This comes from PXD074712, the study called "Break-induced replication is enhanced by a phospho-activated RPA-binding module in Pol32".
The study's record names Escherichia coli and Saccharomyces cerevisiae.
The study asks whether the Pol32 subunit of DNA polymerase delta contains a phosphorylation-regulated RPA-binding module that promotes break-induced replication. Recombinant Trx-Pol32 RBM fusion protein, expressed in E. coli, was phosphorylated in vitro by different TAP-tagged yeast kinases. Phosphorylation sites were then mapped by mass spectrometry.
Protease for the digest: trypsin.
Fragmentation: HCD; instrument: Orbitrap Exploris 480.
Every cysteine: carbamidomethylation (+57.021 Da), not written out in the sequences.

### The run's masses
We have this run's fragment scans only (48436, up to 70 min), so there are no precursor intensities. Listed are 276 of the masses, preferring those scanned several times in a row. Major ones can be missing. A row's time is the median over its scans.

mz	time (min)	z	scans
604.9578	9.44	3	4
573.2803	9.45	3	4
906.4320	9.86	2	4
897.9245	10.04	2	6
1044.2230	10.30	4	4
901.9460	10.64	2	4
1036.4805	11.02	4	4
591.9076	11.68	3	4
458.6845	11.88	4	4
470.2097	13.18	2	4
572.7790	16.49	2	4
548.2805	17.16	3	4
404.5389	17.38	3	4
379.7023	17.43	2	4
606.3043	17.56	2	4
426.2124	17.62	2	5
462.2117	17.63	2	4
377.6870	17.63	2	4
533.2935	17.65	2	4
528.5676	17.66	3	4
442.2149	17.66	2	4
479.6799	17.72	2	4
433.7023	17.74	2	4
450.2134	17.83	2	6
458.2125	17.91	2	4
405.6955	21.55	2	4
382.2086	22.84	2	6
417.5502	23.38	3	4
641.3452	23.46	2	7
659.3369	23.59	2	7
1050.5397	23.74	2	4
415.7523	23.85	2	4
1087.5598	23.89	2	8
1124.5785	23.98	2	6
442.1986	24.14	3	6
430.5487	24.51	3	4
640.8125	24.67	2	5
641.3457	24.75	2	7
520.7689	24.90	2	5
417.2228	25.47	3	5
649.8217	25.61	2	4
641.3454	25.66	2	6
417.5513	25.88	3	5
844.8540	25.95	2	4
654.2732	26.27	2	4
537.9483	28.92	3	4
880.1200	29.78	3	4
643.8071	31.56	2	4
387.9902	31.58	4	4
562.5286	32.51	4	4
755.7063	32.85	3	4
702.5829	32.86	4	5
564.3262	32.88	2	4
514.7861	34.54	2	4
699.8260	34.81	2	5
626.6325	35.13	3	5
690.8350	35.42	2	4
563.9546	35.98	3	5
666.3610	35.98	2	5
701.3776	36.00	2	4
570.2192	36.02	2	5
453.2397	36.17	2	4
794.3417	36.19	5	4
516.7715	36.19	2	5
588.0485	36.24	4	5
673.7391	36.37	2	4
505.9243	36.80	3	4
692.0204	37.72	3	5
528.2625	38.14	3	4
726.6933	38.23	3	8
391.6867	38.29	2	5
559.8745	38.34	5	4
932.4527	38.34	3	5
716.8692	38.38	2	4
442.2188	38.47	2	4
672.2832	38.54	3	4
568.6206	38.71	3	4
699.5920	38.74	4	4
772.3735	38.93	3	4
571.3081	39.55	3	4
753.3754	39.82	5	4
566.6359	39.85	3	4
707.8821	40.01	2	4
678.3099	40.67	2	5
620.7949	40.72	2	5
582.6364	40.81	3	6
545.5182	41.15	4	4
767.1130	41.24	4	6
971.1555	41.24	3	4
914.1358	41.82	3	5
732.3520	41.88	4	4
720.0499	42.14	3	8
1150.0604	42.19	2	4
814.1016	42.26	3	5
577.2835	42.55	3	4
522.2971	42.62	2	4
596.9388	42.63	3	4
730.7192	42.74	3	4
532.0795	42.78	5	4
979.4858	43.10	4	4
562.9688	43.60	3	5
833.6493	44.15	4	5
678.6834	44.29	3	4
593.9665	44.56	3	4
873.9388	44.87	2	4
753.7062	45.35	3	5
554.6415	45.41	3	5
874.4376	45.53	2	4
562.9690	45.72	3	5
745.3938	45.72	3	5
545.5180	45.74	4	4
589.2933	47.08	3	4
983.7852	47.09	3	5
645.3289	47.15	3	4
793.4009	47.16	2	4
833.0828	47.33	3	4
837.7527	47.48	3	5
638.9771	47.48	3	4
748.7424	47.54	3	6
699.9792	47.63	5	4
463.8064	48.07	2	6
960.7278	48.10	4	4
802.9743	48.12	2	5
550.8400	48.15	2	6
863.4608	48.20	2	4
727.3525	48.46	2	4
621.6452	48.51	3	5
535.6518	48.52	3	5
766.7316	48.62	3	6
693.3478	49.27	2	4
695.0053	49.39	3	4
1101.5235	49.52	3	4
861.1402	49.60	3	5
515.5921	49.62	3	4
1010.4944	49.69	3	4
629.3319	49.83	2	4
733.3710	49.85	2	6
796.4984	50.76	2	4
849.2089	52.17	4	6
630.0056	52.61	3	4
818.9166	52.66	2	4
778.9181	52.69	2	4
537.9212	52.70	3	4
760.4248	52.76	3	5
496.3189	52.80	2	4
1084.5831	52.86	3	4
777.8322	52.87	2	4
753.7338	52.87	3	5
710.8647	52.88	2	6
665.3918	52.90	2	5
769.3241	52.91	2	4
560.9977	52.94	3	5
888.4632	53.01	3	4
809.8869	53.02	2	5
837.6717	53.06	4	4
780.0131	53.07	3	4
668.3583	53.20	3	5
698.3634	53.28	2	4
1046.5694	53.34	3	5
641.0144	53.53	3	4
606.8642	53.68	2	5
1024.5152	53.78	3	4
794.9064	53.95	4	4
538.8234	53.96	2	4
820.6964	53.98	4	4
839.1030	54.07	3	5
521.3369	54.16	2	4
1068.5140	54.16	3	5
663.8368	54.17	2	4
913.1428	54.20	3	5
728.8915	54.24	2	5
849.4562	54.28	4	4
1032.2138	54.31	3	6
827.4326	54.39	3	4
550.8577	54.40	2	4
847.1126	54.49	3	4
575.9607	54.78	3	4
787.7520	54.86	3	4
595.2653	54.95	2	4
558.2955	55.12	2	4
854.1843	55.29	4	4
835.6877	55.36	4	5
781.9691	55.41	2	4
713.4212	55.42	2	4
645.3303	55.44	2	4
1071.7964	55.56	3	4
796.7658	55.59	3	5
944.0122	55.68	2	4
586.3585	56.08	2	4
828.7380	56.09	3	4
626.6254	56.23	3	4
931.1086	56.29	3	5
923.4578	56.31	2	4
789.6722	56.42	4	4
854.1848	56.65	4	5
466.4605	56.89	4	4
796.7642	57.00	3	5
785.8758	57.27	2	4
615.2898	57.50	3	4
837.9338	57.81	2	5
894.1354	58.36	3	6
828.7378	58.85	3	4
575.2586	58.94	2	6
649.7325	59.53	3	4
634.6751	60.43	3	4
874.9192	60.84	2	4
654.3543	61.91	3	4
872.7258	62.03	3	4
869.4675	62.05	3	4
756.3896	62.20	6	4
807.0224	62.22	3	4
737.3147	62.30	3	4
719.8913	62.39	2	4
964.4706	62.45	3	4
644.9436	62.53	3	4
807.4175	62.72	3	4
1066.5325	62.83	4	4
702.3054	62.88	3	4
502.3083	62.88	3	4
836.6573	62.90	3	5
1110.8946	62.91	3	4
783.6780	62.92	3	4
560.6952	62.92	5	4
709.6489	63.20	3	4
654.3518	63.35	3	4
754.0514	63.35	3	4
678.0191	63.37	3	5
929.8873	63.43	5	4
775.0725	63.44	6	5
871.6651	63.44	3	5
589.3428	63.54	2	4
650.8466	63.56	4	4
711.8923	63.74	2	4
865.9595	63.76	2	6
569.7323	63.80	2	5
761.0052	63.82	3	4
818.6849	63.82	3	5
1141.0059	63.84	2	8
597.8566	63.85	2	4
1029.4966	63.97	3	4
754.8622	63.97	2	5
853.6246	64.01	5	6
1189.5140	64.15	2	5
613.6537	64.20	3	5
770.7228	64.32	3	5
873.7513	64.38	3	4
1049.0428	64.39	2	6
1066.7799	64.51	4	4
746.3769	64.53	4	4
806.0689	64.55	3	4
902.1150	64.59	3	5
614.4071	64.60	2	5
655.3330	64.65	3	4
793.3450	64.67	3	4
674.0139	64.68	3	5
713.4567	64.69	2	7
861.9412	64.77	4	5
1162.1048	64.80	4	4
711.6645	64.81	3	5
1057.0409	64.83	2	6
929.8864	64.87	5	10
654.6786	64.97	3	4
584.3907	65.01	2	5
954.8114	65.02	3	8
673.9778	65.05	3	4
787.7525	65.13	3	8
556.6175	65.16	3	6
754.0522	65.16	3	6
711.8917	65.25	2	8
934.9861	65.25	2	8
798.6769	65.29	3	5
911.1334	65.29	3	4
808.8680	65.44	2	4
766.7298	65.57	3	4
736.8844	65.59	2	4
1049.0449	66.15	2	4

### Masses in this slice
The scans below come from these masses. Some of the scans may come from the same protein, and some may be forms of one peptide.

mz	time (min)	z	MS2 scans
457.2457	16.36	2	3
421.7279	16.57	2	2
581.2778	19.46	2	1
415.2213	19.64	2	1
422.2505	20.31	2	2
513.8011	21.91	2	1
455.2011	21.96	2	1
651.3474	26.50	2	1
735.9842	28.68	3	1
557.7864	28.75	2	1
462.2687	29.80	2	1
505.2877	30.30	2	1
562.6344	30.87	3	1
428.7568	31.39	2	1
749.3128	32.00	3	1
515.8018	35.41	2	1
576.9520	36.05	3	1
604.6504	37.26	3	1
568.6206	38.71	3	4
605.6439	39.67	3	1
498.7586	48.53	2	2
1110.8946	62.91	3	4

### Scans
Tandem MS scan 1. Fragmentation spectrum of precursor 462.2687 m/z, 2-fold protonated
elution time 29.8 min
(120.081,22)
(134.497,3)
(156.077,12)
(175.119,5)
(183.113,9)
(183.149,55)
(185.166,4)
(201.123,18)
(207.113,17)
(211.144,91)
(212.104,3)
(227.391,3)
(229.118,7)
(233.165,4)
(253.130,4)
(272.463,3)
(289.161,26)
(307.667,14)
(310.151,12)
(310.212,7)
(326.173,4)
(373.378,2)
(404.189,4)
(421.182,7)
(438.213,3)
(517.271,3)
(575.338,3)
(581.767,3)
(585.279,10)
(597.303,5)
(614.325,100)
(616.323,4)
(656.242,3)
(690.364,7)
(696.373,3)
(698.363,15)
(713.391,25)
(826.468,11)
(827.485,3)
Peptide candidates:
1. PLVPLDGGR (firm)
Protein: DNA-directed RNA polymerase subunit beta' (rpoC, P0A8T8)
Peak labels:
614.325,y6
211.144,b2
183.149,a2
289.161,y3
713.391,y7
201.123,LD-CO internal
307.667,y6²⁺
826.468,y8
310.212,b3
229.118,LD internal
175.119,y1
597.303,y6-NH3
404.189,y4
326.173,PLD internal
517.271,y5
696.373,y7-NH3

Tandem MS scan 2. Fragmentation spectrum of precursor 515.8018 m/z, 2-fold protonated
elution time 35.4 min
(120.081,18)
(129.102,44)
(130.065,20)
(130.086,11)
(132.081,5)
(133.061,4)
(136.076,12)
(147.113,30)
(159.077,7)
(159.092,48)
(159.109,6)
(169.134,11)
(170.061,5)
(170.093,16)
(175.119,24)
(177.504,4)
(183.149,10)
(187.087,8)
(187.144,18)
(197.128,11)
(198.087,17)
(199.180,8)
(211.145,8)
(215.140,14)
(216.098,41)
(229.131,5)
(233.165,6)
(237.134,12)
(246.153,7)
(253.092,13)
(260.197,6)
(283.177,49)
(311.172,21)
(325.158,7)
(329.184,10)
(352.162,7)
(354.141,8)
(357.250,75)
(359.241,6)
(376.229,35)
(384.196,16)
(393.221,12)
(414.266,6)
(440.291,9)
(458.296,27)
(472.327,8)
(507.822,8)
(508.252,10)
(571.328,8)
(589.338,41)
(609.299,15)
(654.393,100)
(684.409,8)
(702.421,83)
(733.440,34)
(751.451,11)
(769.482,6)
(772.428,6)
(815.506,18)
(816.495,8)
Peptide candidates:
1. GGTLLMTPLK (firm)
Protein: Flagellar P-ring protein (flgI, P58203)
Peak labels:
702.421,y6
357.250,y3
129.102,y1-H2O
589.338,y5
216.098,b3
147.113,y1
458.296,y4
311.172,b4-H2O
815.506,y7
198.087,b3-H2O
130.086,y1-NH3
329.184,b4
440.291,y4-H2O
571.328,y5-H2O
684.409,y6-H2O
260.197,y2

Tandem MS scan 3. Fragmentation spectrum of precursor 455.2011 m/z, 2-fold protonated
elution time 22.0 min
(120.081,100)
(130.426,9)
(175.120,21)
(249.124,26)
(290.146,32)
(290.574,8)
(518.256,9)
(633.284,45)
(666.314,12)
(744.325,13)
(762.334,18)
Peptide candidates:
1. FEDLDDR (firm)
Protein: Glucans biosynthesis protein G (mdoG, P67556)
Peak labels:
120.081,imm(F)
633.284,y5
290.146,y2
249.124,a2
175.120,y1
762.334,y6
744.325,y6-H2O
518.256,y4

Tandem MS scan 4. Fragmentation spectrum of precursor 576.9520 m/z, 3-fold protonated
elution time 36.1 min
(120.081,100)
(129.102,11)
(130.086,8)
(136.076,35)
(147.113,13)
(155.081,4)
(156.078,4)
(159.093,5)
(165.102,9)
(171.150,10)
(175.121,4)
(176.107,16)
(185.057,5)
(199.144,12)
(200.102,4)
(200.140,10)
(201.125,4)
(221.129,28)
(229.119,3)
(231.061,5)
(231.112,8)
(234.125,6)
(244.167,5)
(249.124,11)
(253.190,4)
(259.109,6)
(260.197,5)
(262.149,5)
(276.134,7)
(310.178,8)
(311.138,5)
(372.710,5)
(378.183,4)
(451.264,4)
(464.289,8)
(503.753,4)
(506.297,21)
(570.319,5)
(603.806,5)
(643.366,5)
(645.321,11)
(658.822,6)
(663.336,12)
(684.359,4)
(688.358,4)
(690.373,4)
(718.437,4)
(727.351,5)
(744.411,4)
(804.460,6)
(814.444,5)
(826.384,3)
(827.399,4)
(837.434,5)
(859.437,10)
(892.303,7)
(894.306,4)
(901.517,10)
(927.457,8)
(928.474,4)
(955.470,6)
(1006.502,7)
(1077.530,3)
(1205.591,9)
Peptide candidates:
1. FTFQGAAFDTHPVYK (firm)
Protein: Ribosome biogenesis protein RPF2 (RPF2, P36160, Saccharomyces cerevisiae)
Peak labels:
120.081,imm(F)
136.076,imm(Y)
221.129,a2
506.297,y4
147.113,y1
129.102,y1-H2O
249.124,b2
859.437,y7
1205.591,y11
130.086,y1-NH3
310.178,y2
231.112,b2-H2O
276.134,FQ internal
1006.502,y8
658.822,y12-NH3²⁺
372.710,y6²⁺
643.366,y5
744.411,y6
378.183,b3-H2O
503.753,y8²⁺
200.102,GAA internal
1077.530,y9

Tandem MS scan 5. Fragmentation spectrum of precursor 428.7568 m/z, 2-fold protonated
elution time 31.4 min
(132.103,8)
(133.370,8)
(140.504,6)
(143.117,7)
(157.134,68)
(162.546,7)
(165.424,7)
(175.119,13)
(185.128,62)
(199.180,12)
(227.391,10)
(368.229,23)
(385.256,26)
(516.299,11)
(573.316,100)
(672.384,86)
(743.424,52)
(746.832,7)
Peptide candidates:
1. LAVGMPIR (firm)
Protein: Lipophilic envelope-spanning tunnel protein B (letB, P76272)
Peak labels:
573.316,y5
672.384,y6
157.134,a2
185.128,b2
743.424,y7
385.256,y3
368.229,y3-NH3
175.119,y1
516.299,y4

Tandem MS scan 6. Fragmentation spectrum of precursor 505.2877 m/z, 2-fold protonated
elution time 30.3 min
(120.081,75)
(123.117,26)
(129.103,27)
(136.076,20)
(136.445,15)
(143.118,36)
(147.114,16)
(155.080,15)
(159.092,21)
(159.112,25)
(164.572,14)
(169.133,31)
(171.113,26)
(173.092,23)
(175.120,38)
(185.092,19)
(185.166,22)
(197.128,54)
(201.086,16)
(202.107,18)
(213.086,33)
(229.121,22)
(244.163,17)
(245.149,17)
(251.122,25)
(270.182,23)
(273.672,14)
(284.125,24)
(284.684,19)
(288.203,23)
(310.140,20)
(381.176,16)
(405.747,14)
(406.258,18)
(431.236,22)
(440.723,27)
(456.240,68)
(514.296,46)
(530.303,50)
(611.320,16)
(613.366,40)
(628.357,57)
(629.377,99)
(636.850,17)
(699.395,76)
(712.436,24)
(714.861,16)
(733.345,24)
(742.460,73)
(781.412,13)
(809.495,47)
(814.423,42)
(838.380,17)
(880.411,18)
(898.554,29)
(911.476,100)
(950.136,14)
Peptide candidates:
1. AEPVVPELR (good)
Protein: Regulator of sigma E protease (rseP, P0AEH2)
Peak labels:
809.495,y7
514.296,y4
613.366,y5
175.120,y1
712.436,y6
173.092,a2
288.203,y2
201.086,b2

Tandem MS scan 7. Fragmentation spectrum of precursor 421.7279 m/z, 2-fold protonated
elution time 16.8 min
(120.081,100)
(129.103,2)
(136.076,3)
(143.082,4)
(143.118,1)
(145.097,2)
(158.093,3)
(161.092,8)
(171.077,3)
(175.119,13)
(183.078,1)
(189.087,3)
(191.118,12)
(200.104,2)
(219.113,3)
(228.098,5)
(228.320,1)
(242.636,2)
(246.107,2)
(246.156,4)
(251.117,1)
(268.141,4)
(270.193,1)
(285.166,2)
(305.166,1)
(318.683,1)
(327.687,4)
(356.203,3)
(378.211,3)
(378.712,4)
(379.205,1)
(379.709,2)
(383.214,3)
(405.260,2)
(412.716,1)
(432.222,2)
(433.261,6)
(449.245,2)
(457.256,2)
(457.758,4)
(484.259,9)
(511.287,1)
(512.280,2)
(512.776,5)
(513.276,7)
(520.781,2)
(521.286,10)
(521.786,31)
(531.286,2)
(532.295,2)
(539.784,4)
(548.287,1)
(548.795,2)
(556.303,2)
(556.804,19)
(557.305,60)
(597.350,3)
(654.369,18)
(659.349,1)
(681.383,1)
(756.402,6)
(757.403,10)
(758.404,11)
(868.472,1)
Peptide candidates:
1. STGLTHAR (firm)
Protein: Putative lipoprotein YfiB (yfiB, P07021)
Peak labels:
654.369,y6
175.119,y1
484.259,y4
161.092,a2
228.098,b3-H2O
327.687,y6²⁺
246.156,y2
383.214,y3
189.087,b2
171.077,b2-H2O
378.211,y7²⁺
158.093,y1-NH3
597.350,y5
246.107,b3
242.636,y4²⁺
412.716,precursor-H2O²⁺
318.683,y6-H2O²⁺

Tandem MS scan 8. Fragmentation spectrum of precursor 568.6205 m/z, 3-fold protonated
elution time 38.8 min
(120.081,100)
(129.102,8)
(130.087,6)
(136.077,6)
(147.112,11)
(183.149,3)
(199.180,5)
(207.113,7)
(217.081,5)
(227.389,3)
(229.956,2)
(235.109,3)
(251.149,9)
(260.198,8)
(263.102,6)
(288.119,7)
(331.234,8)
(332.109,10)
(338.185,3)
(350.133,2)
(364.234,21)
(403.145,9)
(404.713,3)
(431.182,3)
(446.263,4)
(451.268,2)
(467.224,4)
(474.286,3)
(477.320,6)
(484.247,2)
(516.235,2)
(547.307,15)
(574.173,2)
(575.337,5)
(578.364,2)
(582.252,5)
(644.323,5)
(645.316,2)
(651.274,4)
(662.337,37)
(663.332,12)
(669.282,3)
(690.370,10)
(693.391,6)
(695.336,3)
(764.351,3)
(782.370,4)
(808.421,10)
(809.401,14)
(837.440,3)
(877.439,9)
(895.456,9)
Peptide candidates:
1. IIHLTDDSFDTDALK (fair)
Peak labels:
120.081,imm(F)
662.337,y6
364.234,b3
547.307,y5
809.401,y7
147.112,y1
808.421,b7
332.109,TDD internal
403.145,DTDA internal
251.149,IH internal
895.456,b8
877.439,b8-H2O
129.102,y1-H2O
331.234,y3
260.198,y2
288.119,TDA internal
207.113,SF-CO internal
693.391,b6
130.087,y1-NH3
477.320,b4
263.102,FD internal
217.081,TD internal
644.323,y6-H2O
199.180,a2
446.263,y4
467.224,HLTD internal
235.109,SF internal
404.713,b7²⁺
578.364,b5
350.133,DSF internal
645.316,y6-NH3

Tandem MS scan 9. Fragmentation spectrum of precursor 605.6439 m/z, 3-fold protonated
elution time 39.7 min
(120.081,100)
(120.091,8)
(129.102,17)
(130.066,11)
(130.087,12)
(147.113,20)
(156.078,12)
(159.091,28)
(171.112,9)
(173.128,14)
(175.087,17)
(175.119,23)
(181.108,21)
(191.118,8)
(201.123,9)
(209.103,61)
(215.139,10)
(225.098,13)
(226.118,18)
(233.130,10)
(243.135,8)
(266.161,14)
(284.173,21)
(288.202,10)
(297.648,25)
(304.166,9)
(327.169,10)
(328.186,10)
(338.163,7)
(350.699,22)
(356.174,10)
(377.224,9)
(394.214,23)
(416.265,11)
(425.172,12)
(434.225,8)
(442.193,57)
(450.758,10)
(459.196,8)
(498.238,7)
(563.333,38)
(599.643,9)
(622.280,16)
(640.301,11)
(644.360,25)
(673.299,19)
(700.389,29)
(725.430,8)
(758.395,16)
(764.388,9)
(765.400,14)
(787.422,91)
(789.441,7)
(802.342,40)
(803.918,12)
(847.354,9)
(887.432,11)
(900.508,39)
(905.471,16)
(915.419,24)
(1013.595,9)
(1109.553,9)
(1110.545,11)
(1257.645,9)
Peptide candidates:
1. HAFTTDELISHFQLR (firm)
Protein: Outer membrane protein assembly factor BamA (bamA, P0A942)
Peak labels:
120.081,imm(F)
787.422,y6
209.103,b2
802.342,b7
900.508,y7
563.333,y4
700.389,y5
915.419,b8
394.214,y6²⁺
175.119,y1
350.699,y5²⁺
181.108,a2
673.299,b6
173.128,IS-CO internal
225.098,SH internal
803.918,y13²⁺
887.432,a8
416.265,y3
215.139,EL-CO internal
288.202,y2
356.174,b3
450.758,y7²⁺
201.123,IS internal
1013.595,y8
1257.645,y10
599.643,precursor-H2O³⁺
243.135,EL internal
338.163,b3-H2O

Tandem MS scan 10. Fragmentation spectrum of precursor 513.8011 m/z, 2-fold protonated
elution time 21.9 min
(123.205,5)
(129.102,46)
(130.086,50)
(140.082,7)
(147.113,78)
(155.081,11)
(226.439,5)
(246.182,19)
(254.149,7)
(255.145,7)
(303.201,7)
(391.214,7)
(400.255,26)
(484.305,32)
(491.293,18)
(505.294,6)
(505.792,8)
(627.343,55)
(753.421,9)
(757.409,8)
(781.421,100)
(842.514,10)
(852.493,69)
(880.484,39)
Peptide candidates:
1. LRDELPGVK (firm)
Protein: Histidine--tRNA ligase (hisS, P60908)
Peak labels:
781.421,b7
147.113,y1
852.493,a8
627.343,b5
130.086,y1-NH3
129.102,y1-H2O
880.484,b8
400.255,y4
246.182,y2
155.081,PG internal
753.421,a7
757.409,y7
391.214,b7²⁺
303.201,y3
254.149,PGV internal

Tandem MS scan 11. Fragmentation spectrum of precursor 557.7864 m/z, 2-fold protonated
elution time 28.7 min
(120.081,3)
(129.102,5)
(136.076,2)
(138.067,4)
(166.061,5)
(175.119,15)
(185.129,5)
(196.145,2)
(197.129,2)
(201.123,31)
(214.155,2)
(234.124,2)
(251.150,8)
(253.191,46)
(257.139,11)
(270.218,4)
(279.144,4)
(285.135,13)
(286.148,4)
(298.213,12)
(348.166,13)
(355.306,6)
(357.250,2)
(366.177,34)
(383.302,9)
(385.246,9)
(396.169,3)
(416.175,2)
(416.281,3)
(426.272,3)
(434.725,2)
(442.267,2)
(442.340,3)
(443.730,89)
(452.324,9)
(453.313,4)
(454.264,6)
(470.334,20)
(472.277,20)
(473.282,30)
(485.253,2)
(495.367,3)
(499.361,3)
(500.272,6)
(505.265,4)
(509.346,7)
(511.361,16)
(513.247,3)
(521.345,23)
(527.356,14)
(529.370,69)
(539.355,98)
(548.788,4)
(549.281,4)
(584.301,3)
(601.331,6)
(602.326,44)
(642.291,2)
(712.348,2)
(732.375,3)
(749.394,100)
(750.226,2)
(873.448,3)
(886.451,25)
Peptide candidates:
1. DIHFEGLQR (firm)
Protein: Outer membrane protein assembly factor BamA (bamA, P0A942)
Peak labels:
749.394,y6
443.730,y7²⁺
602.326,y5
366.177,b3
201.123,a2
473.282,y4
886.451,y7
175.119,y1
285.135,HF internal
348.166,b3-H2O
257.139,HF-CO internal
251.150,IH internal
500.272,y8²⁺
286.148,y2-NH3
120.081,imm(F)
732.375,y6-NH3
513.247,b4
485.253,a4
642.291,b5
434.725,y7-H2O²⁺

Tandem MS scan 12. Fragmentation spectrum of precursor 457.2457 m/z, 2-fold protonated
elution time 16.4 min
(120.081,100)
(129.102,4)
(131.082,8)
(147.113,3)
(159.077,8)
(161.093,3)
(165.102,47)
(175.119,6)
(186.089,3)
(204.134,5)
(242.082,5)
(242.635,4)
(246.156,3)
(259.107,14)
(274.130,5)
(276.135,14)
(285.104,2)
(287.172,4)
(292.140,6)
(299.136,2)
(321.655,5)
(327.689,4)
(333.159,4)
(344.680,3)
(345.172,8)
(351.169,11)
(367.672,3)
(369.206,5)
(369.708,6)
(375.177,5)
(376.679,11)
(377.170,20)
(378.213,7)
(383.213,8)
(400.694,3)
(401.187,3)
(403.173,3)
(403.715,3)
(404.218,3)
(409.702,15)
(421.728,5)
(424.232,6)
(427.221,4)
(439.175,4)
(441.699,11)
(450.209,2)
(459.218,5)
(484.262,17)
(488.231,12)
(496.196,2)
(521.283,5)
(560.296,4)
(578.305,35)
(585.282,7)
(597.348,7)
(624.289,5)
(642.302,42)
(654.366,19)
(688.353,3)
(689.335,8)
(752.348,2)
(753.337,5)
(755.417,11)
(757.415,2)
Against scan 7, the neutral mass is about 71.04 Da heavier. Recurring here: scan 7's y2, y3, y4, y4²⁺, y5, y6, y6²⁺ and y7²⁺.
Peptide candidates:
1. ASTGLTHAR (firm)
Protein: Putative lipoprotein YfiB (yfiB, P07021)
Peak labels:
654.366,y6
484.262,y4
755.417,y7
159.077,b2
383.213,y3
131.082,a2
597.348,y5
378.213,y7²⁺
175.119,y1
369.206,y7-H2O²⁺
421.728,y8²⁺
327.689,y6²⁺
242.635,y4²⁺
246.156,y2
299.136,b4-H2O

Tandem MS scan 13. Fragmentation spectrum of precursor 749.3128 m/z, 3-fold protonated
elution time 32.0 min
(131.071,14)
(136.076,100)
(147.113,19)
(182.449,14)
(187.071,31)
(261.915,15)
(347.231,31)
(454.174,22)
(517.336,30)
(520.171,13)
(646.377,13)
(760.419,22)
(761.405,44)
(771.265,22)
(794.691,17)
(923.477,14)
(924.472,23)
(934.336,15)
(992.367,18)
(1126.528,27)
Peptide candidates:
1. MDGHTDNYGEDSYN[+0.9840]EGLSLK (good)
Protein: Putative lipoprotein YfiB (yfiB, P07021)
Peak labels:
136.076,imm(Y)
761.405,y7
347.231,y3
187.071,GE internal
517.336,y5
1126.528,y10
924.472,y8
771.265,b7
147.113,y1
934.336,b8
646.377,y6

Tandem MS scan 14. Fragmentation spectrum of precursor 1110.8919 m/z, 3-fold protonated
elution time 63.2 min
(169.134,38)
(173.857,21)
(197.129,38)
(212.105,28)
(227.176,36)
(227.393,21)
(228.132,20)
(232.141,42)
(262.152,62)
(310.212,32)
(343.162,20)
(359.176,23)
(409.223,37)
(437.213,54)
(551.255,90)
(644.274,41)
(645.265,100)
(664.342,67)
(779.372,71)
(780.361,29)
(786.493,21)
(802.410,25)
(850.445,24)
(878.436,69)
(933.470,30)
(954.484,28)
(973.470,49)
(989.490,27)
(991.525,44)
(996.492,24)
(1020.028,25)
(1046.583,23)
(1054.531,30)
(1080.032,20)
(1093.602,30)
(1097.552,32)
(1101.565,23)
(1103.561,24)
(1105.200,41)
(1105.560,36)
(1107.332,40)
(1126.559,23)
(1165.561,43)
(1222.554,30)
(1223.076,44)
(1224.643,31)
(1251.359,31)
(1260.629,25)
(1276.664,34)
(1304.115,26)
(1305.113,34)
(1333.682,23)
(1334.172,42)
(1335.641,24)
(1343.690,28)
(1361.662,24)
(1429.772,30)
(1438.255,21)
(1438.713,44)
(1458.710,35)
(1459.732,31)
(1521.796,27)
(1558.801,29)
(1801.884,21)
Peptide candidates:
1. LLTSPVLYNGN[+0.9840]LVVGDSEGYLHWINVEDGR (tentative)
2. LLTSPVLYN[+0.9840]GNLVVGDSEGYLHWINVEDGR (speculative)
Protein: Outer membrane protein assembly factor BamB (bamB, P77774), if the peptide is right
Peak labels (best match):
973.470,y17²⁺
1165.561,y21²⁺
232.141,y2
227.176,b2
1458.710,y12
310.212,b3-H2O
1304.115,y23²⁺
802.410,y7

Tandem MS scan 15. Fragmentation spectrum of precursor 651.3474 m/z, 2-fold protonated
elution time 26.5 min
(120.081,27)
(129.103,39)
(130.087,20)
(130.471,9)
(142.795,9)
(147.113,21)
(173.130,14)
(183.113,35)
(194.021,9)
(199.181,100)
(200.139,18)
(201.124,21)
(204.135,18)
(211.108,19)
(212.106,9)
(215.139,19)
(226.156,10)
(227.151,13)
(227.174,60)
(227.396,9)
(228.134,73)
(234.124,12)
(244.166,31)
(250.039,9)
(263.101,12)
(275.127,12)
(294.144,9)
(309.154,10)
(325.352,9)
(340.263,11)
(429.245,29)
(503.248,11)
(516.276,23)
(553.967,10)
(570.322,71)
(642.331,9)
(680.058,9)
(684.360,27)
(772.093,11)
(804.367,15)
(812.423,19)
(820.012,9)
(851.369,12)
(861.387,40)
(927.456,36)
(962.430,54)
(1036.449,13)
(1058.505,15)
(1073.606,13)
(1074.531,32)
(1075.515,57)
Peptide candidates:
1. LILTGCQSPQGK (firm)
Protein: Putative lipoprotein YfiB (yfiB, P07021)
Peak labels:
199.181,a2
227.174,b2
1075.515,y10
962.430,y9
861.387,y8
129.103,y1-H2O
429.245,y4
516.276,y5
147.113,y1
130.087,y1-NH3
204.135,y2
1058.505,y10-NH3
804.367,y7
340.263,b3

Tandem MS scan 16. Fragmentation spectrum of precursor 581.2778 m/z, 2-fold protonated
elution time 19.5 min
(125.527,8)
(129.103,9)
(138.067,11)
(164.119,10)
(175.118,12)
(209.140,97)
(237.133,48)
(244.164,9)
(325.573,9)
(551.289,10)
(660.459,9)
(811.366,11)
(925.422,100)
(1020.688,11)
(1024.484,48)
Peptide candidates:
1. HVGFIM[+15.9949]DGNR (good)
Protein: Dehydrodolichyl diphosphate synthase complex subunit RER2 (RER2, P35196, Saccharomyces cerevisiae)
Peak labels:
925.422,y8
209.140,a2
1024.484,y9
237.133,b2
175.118,y1

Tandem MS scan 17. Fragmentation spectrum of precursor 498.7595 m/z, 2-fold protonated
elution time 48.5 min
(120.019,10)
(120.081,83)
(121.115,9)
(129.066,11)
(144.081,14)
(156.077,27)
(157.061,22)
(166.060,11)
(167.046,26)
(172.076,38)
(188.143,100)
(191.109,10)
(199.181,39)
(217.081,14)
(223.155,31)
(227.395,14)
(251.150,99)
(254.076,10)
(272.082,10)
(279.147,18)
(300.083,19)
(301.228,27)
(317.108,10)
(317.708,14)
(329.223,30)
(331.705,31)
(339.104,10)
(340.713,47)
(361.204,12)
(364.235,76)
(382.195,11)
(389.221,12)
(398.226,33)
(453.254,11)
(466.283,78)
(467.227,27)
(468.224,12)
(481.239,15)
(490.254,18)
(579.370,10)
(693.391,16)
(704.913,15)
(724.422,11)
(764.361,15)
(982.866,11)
Peptide candidates: not identified

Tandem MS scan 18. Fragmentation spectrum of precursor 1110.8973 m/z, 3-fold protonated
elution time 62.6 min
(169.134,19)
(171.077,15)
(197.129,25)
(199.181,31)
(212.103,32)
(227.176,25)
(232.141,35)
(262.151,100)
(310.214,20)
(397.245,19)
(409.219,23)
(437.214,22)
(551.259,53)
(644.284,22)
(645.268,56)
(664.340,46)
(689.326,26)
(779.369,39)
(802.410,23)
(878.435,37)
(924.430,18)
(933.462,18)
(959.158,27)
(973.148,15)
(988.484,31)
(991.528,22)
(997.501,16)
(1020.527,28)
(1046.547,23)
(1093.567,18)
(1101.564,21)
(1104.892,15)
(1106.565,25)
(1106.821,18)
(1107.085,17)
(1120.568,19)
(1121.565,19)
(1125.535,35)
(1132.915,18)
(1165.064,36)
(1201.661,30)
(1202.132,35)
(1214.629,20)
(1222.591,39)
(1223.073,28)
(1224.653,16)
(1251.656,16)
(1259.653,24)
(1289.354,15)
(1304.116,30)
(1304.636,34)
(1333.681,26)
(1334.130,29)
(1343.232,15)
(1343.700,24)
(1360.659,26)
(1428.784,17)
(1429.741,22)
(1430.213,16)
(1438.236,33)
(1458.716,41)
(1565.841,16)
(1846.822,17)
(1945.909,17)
Peptide candidates:
1. LLTSPVLYN[+0.9840]GNLVVGDSEGYLHWINVEDGR (good)
Protein: Outer membrane protein assembly factor BamB (bamB, P77774)
Peak labels:
1458.716,y12
1222.591,y22²⁺
1165.064,y21²⁺
1125.535,y9
232.141,y2
988.484,y8
199.181,a2
1304.116,y23²⁺
689.326,y6
1360.659,y24²⁺
227.176,b2
802.410,y7
310.214,b3-H2O
397.245,b4-H2O
1945.909,y17
1846.822,y16
1104.892,precursor-H2O³⁺

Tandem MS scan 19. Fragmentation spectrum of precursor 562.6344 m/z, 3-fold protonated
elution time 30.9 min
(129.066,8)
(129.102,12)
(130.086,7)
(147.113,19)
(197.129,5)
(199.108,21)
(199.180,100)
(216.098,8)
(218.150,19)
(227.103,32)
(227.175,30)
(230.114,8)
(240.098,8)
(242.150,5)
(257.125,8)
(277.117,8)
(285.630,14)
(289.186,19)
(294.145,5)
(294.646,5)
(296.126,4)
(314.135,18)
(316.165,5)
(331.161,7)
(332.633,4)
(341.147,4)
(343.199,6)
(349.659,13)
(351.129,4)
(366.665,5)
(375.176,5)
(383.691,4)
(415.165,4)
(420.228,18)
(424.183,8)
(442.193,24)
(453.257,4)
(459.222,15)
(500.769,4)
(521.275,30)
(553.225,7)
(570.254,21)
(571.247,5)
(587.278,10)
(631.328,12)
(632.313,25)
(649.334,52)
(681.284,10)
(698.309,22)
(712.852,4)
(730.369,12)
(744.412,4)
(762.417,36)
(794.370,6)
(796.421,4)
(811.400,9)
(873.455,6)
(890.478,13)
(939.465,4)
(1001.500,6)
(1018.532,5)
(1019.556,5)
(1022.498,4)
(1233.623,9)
Peptide candidates:
1. LLPESQQQIQTMAAK (firm)
Protein: Putative lipoprotein YfiB (yfiB, P07021)
Peak labels:
199.180,a2
649.334,y6
762.417,y7
227.103,PE internal
227.175,b2
521.275,y5
632.313,y6-NH3
442.193,PESQ internal
698.309,PESQQQ internal
199.108,PE-CO internal
570.254,PESQQ internal
289.186,y3
218.150,y2
147.113,y1
420.228,y4
314.135,PES internal
890.478,y8
631.328,y6-H2O
129.102,y1-H2O
730.369,y13²⁺
1233.623,y11
216.098,SQ internal
230.114,QT internal
257.125,QQ internal
130.086,y1-NH3
1001.500,y9-NH3
873.455,y8-NH3
343.199,IQT internal
1019.556,b9-H2O
1018.532,y9
316.165,y6-H2O²⁺
242.150,QI internal
500.769,y9-H2O²⁺
296.126,PES-H2O internal
744.412,y7-H2O
796.421,b7

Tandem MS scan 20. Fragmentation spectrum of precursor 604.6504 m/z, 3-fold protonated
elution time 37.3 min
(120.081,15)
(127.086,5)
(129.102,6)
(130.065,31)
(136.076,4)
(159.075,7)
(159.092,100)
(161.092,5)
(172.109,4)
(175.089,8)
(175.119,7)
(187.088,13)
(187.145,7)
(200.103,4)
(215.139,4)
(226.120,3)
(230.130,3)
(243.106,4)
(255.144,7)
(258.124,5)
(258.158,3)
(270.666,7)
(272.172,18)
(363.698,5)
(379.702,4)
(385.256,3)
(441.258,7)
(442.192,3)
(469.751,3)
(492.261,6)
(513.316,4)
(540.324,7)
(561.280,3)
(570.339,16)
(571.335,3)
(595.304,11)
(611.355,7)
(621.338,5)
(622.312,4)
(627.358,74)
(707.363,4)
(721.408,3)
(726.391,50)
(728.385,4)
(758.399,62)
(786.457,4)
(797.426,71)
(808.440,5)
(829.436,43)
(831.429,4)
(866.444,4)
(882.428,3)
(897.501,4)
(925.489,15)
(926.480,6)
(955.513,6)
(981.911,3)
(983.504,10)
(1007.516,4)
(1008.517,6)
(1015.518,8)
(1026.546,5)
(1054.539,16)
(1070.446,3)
Peptide candidates:
1. RANVVADAWAMGGQIPR (firm)
Protein: Putative lipoprotein YfiB (yfiB, P07021)
Peak labels:
159.092,imm(W)
627.358,y6
797.426,b8
758.399,y7
726.391,b7
829.436,y8
272.172,y2
1054.539,b10
570.339,y5
983.504,b9
1015.518,y9
441.258,b4
270.666,b5²⁺
540.324,b5
255.144,y2-NH3
175.119,y1
492.261,b9²⁺
955.513,a9
1026.546,a10
258.124,AW internal
363.698,b7²⁺
513.316,y4
379.702,y7²⁺
385.256,y3
230.130,AW-CO internal

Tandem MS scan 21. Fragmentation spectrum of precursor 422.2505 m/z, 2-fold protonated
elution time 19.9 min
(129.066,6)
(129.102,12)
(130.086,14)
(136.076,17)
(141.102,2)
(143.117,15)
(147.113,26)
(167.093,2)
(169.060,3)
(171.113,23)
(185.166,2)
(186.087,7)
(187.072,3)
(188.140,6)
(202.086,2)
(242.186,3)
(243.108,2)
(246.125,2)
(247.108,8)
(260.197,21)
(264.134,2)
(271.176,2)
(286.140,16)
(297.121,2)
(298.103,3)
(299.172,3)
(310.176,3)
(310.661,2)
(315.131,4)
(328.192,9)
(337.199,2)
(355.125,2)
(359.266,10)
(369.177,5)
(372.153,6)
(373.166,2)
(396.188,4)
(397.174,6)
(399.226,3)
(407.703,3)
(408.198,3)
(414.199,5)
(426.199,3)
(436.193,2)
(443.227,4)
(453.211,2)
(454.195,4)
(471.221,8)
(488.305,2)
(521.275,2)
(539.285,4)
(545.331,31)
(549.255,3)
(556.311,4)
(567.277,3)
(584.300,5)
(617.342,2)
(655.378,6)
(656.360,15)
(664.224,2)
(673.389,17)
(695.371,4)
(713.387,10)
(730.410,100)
Peptide candidates:
1. LGQGEVIK (firm)
Protein: FK506-binding protein 4 (FPR4, Q06205, Saccharomyces cerevisiae)
Peak labels:
730.410,y7
545.331,y5
147.113,y1
171.113,b2
260.197,y2
673.389,y6
286.140,GEV internal
656.360,y6-NH3
143.117,a2
130.086,y1-NH3
129.102,y1-H2O
359.266,y3
713.387,y7-NH3
328.192,y6-H2O²⁺
186.087,GQ internal
372.153,GQGE internal
655.378,y6-H2O
414.199,QGEV internal
584.300,b6
315.131,QGE internal
556.311,a6
169.060,GE-H2O internal
299.172,b3
399.226,GEVI internal
242.186,y2-H2O
567.277,b6-NH3
187.072,GE internal
488.305,y4
337.199,y6²⁺
243.108,GQG internal
271.176,a3
297.121,QGE-H2O internal

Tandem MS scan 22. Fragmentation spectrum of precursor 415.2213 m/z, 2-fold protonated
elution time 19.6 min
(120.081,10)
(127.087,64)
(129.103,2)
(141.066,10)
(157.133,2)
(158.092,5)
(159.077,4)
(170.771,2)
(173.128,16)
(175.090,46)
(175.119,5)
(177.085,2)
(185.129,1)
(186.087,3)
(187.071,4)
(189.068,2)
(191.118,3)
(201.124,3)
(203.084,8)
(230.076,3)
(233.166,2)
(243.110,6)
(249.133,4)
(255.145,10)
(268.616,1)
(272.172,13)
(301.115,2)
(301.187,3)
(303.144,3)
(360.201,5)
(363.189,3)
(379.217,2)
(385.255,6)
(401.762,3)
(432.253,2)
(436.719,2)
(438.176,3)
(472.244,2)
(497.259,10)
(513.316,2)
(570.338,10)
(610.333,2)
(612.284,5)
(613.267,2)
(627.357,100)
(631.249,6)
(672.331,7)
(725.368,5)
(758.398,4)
Relative to scan 20, this peptide measures about 982.50 Da lighter. Shared peaks include that scan's y1, y2, y3, y4, y5, y6 and y7.
Peptide candidates:
1. AMGGQIPR (firm)
Protein: Putative lipoprotein YfiB (yfiB, P07021)
Peak labels:
627.357,y6
175.090,a2
272.172,y2
570.338,y5
255.145,y2-NH3
203.084,b2
243.110,GGQ internal
385.255,y3
175.119,y1
158.092,y1-NH3
758.398,y7
186.087,GQ internal
189.068,MG internal
513.316,y4
610.333,y6-NH3

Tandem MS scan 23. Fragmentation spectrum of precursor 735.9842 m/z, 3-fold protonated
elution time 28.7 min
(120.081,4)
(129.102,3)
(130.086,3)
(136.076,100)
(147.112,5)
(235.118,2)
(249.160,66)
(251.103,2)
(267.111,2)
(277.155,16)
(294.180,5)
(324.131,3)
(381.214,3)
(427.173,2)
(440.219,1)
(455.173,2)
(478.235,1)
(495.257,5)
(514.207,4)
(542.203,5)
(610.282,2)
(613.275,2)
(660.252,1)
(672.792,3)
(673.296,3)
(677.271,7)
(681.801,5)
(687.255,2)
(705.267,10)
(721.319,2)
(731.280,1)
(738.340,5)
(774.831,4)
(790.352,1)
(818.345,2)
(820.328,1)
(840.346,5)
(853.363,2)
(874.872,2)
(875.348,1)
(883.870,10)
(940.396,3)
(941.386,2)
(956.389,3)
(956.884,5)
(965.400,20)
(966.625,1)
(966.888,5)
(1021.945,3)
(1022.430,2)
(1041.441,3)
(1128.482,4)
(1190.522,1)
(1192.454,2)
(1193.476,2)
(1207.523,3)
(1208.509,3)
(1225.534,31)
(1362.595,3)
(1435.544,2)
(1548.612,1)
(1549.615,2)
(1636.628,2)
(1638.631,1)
Peptide candidates:
1. YLYSMGEHPSTSDQDNSFK (firm)
Protein: Outer membrane protein assembly factor BamA (bamA, P0A942)
Peak labels:
136.076,imm(Y)
249.160,a2
1225.534,y11
965.400,y17²⁺
277.155,b2
883.870,y16²⁺
147.112,y1
495.257,y4
294.180,y2
956.884,b17²⁺
738.340,y6
840.346,y15²⁺
681.801,y12²⁺
120.081,imm(F)
1128.482,y10
774.831,y14²⁺
1208.509,y11-NH3
129.102,y1-H2O
1207.523,y11-H2O
324.131,GEH internal
940.396,y8
956.389,y17-H2O²⁺
673.296,y12-NH3²⁺
672.792,y12-H2O²⁺
1021.945,y18²⁺
381.214,y3
1041.441,y9
130.086,y1-NH3
1362.595,y12
610.282,y5
235.118,HP internal
251.103,YS internal
613.275,y11²⁺
721.319,y6-NH3
455.173,MGEH internal
853.363,y7
874.872,y16-H2O²⁺
267.111,EH internal
440.219,b3
875.348,y16-NH3²⁺
478.235,y4-NH3

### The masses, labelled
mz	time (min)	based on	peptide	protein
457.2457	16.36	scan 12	ASTGLTHAR	yfiB
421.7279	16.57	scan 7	STGLTHAR	yfiB
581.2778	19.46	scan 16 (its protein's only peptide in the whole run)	HVGFIM[+15.9949]DGNR	RER2 (rests on one peptide)
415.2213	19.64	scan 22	AMGGQIPR	yfiB
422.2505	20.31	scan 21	LGQGEVIK	FPR4
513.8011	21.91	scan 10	LRDELPGVK	hisS
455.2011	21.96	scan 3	FEDLDDR	mdoG
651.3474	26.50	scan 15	LILTGCQSPQGK	yfiB
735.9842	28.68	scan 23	YLYSMGEHPSTSDQDNSFK	bamA
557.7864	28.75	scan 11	DIHFEGLQR	bamA
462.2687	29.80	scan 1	PLVPLDGGR	rpoC
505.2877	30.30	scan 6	AEPVVPELR	rseP
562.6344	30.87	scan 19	LLPESQQQIQTMAAK	yfiB
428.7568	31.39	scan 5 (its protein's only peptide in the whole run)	LAVGMPIR	letB (rests on one peptide)
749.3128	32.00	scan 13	MDGHTDNYGEDSYN[+0.9840]EGLSLK	yfiB
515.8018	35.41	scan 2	GGTLLMTPLK	flgI
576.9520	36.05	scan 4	FTFQGAAFDTHPVYK	RPF2
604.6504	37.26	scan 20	RANVVADAWAMGGQIPR	yfiB
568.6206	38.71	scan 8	IIHLTDDSFDTDALK (uncertain)	-
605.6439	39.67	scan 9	HAFTTDELISHFQLR	bamA
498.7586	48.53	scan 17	unknown	-
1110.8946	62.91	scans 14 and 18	LLTSPVLYN[+0.9840]GNLVVGDSEGYLHWINVEDGR	bamB

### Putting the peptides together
- Scans 7, 12, 13, 15, 19, 20 and 22: 7 peptides of Putative lipoprotein YfiB (yfiB, P07021). These scans cover residues 14-25, 63-77 and 79-124 of its 160 residues.
- Scans 9, 11 and 23: 3 peptides of Outer membrane protein assembly factor BamA (bamA, P0A942). These scans cover residues 28-36, 186-200 and 548-566 of its 810 residues.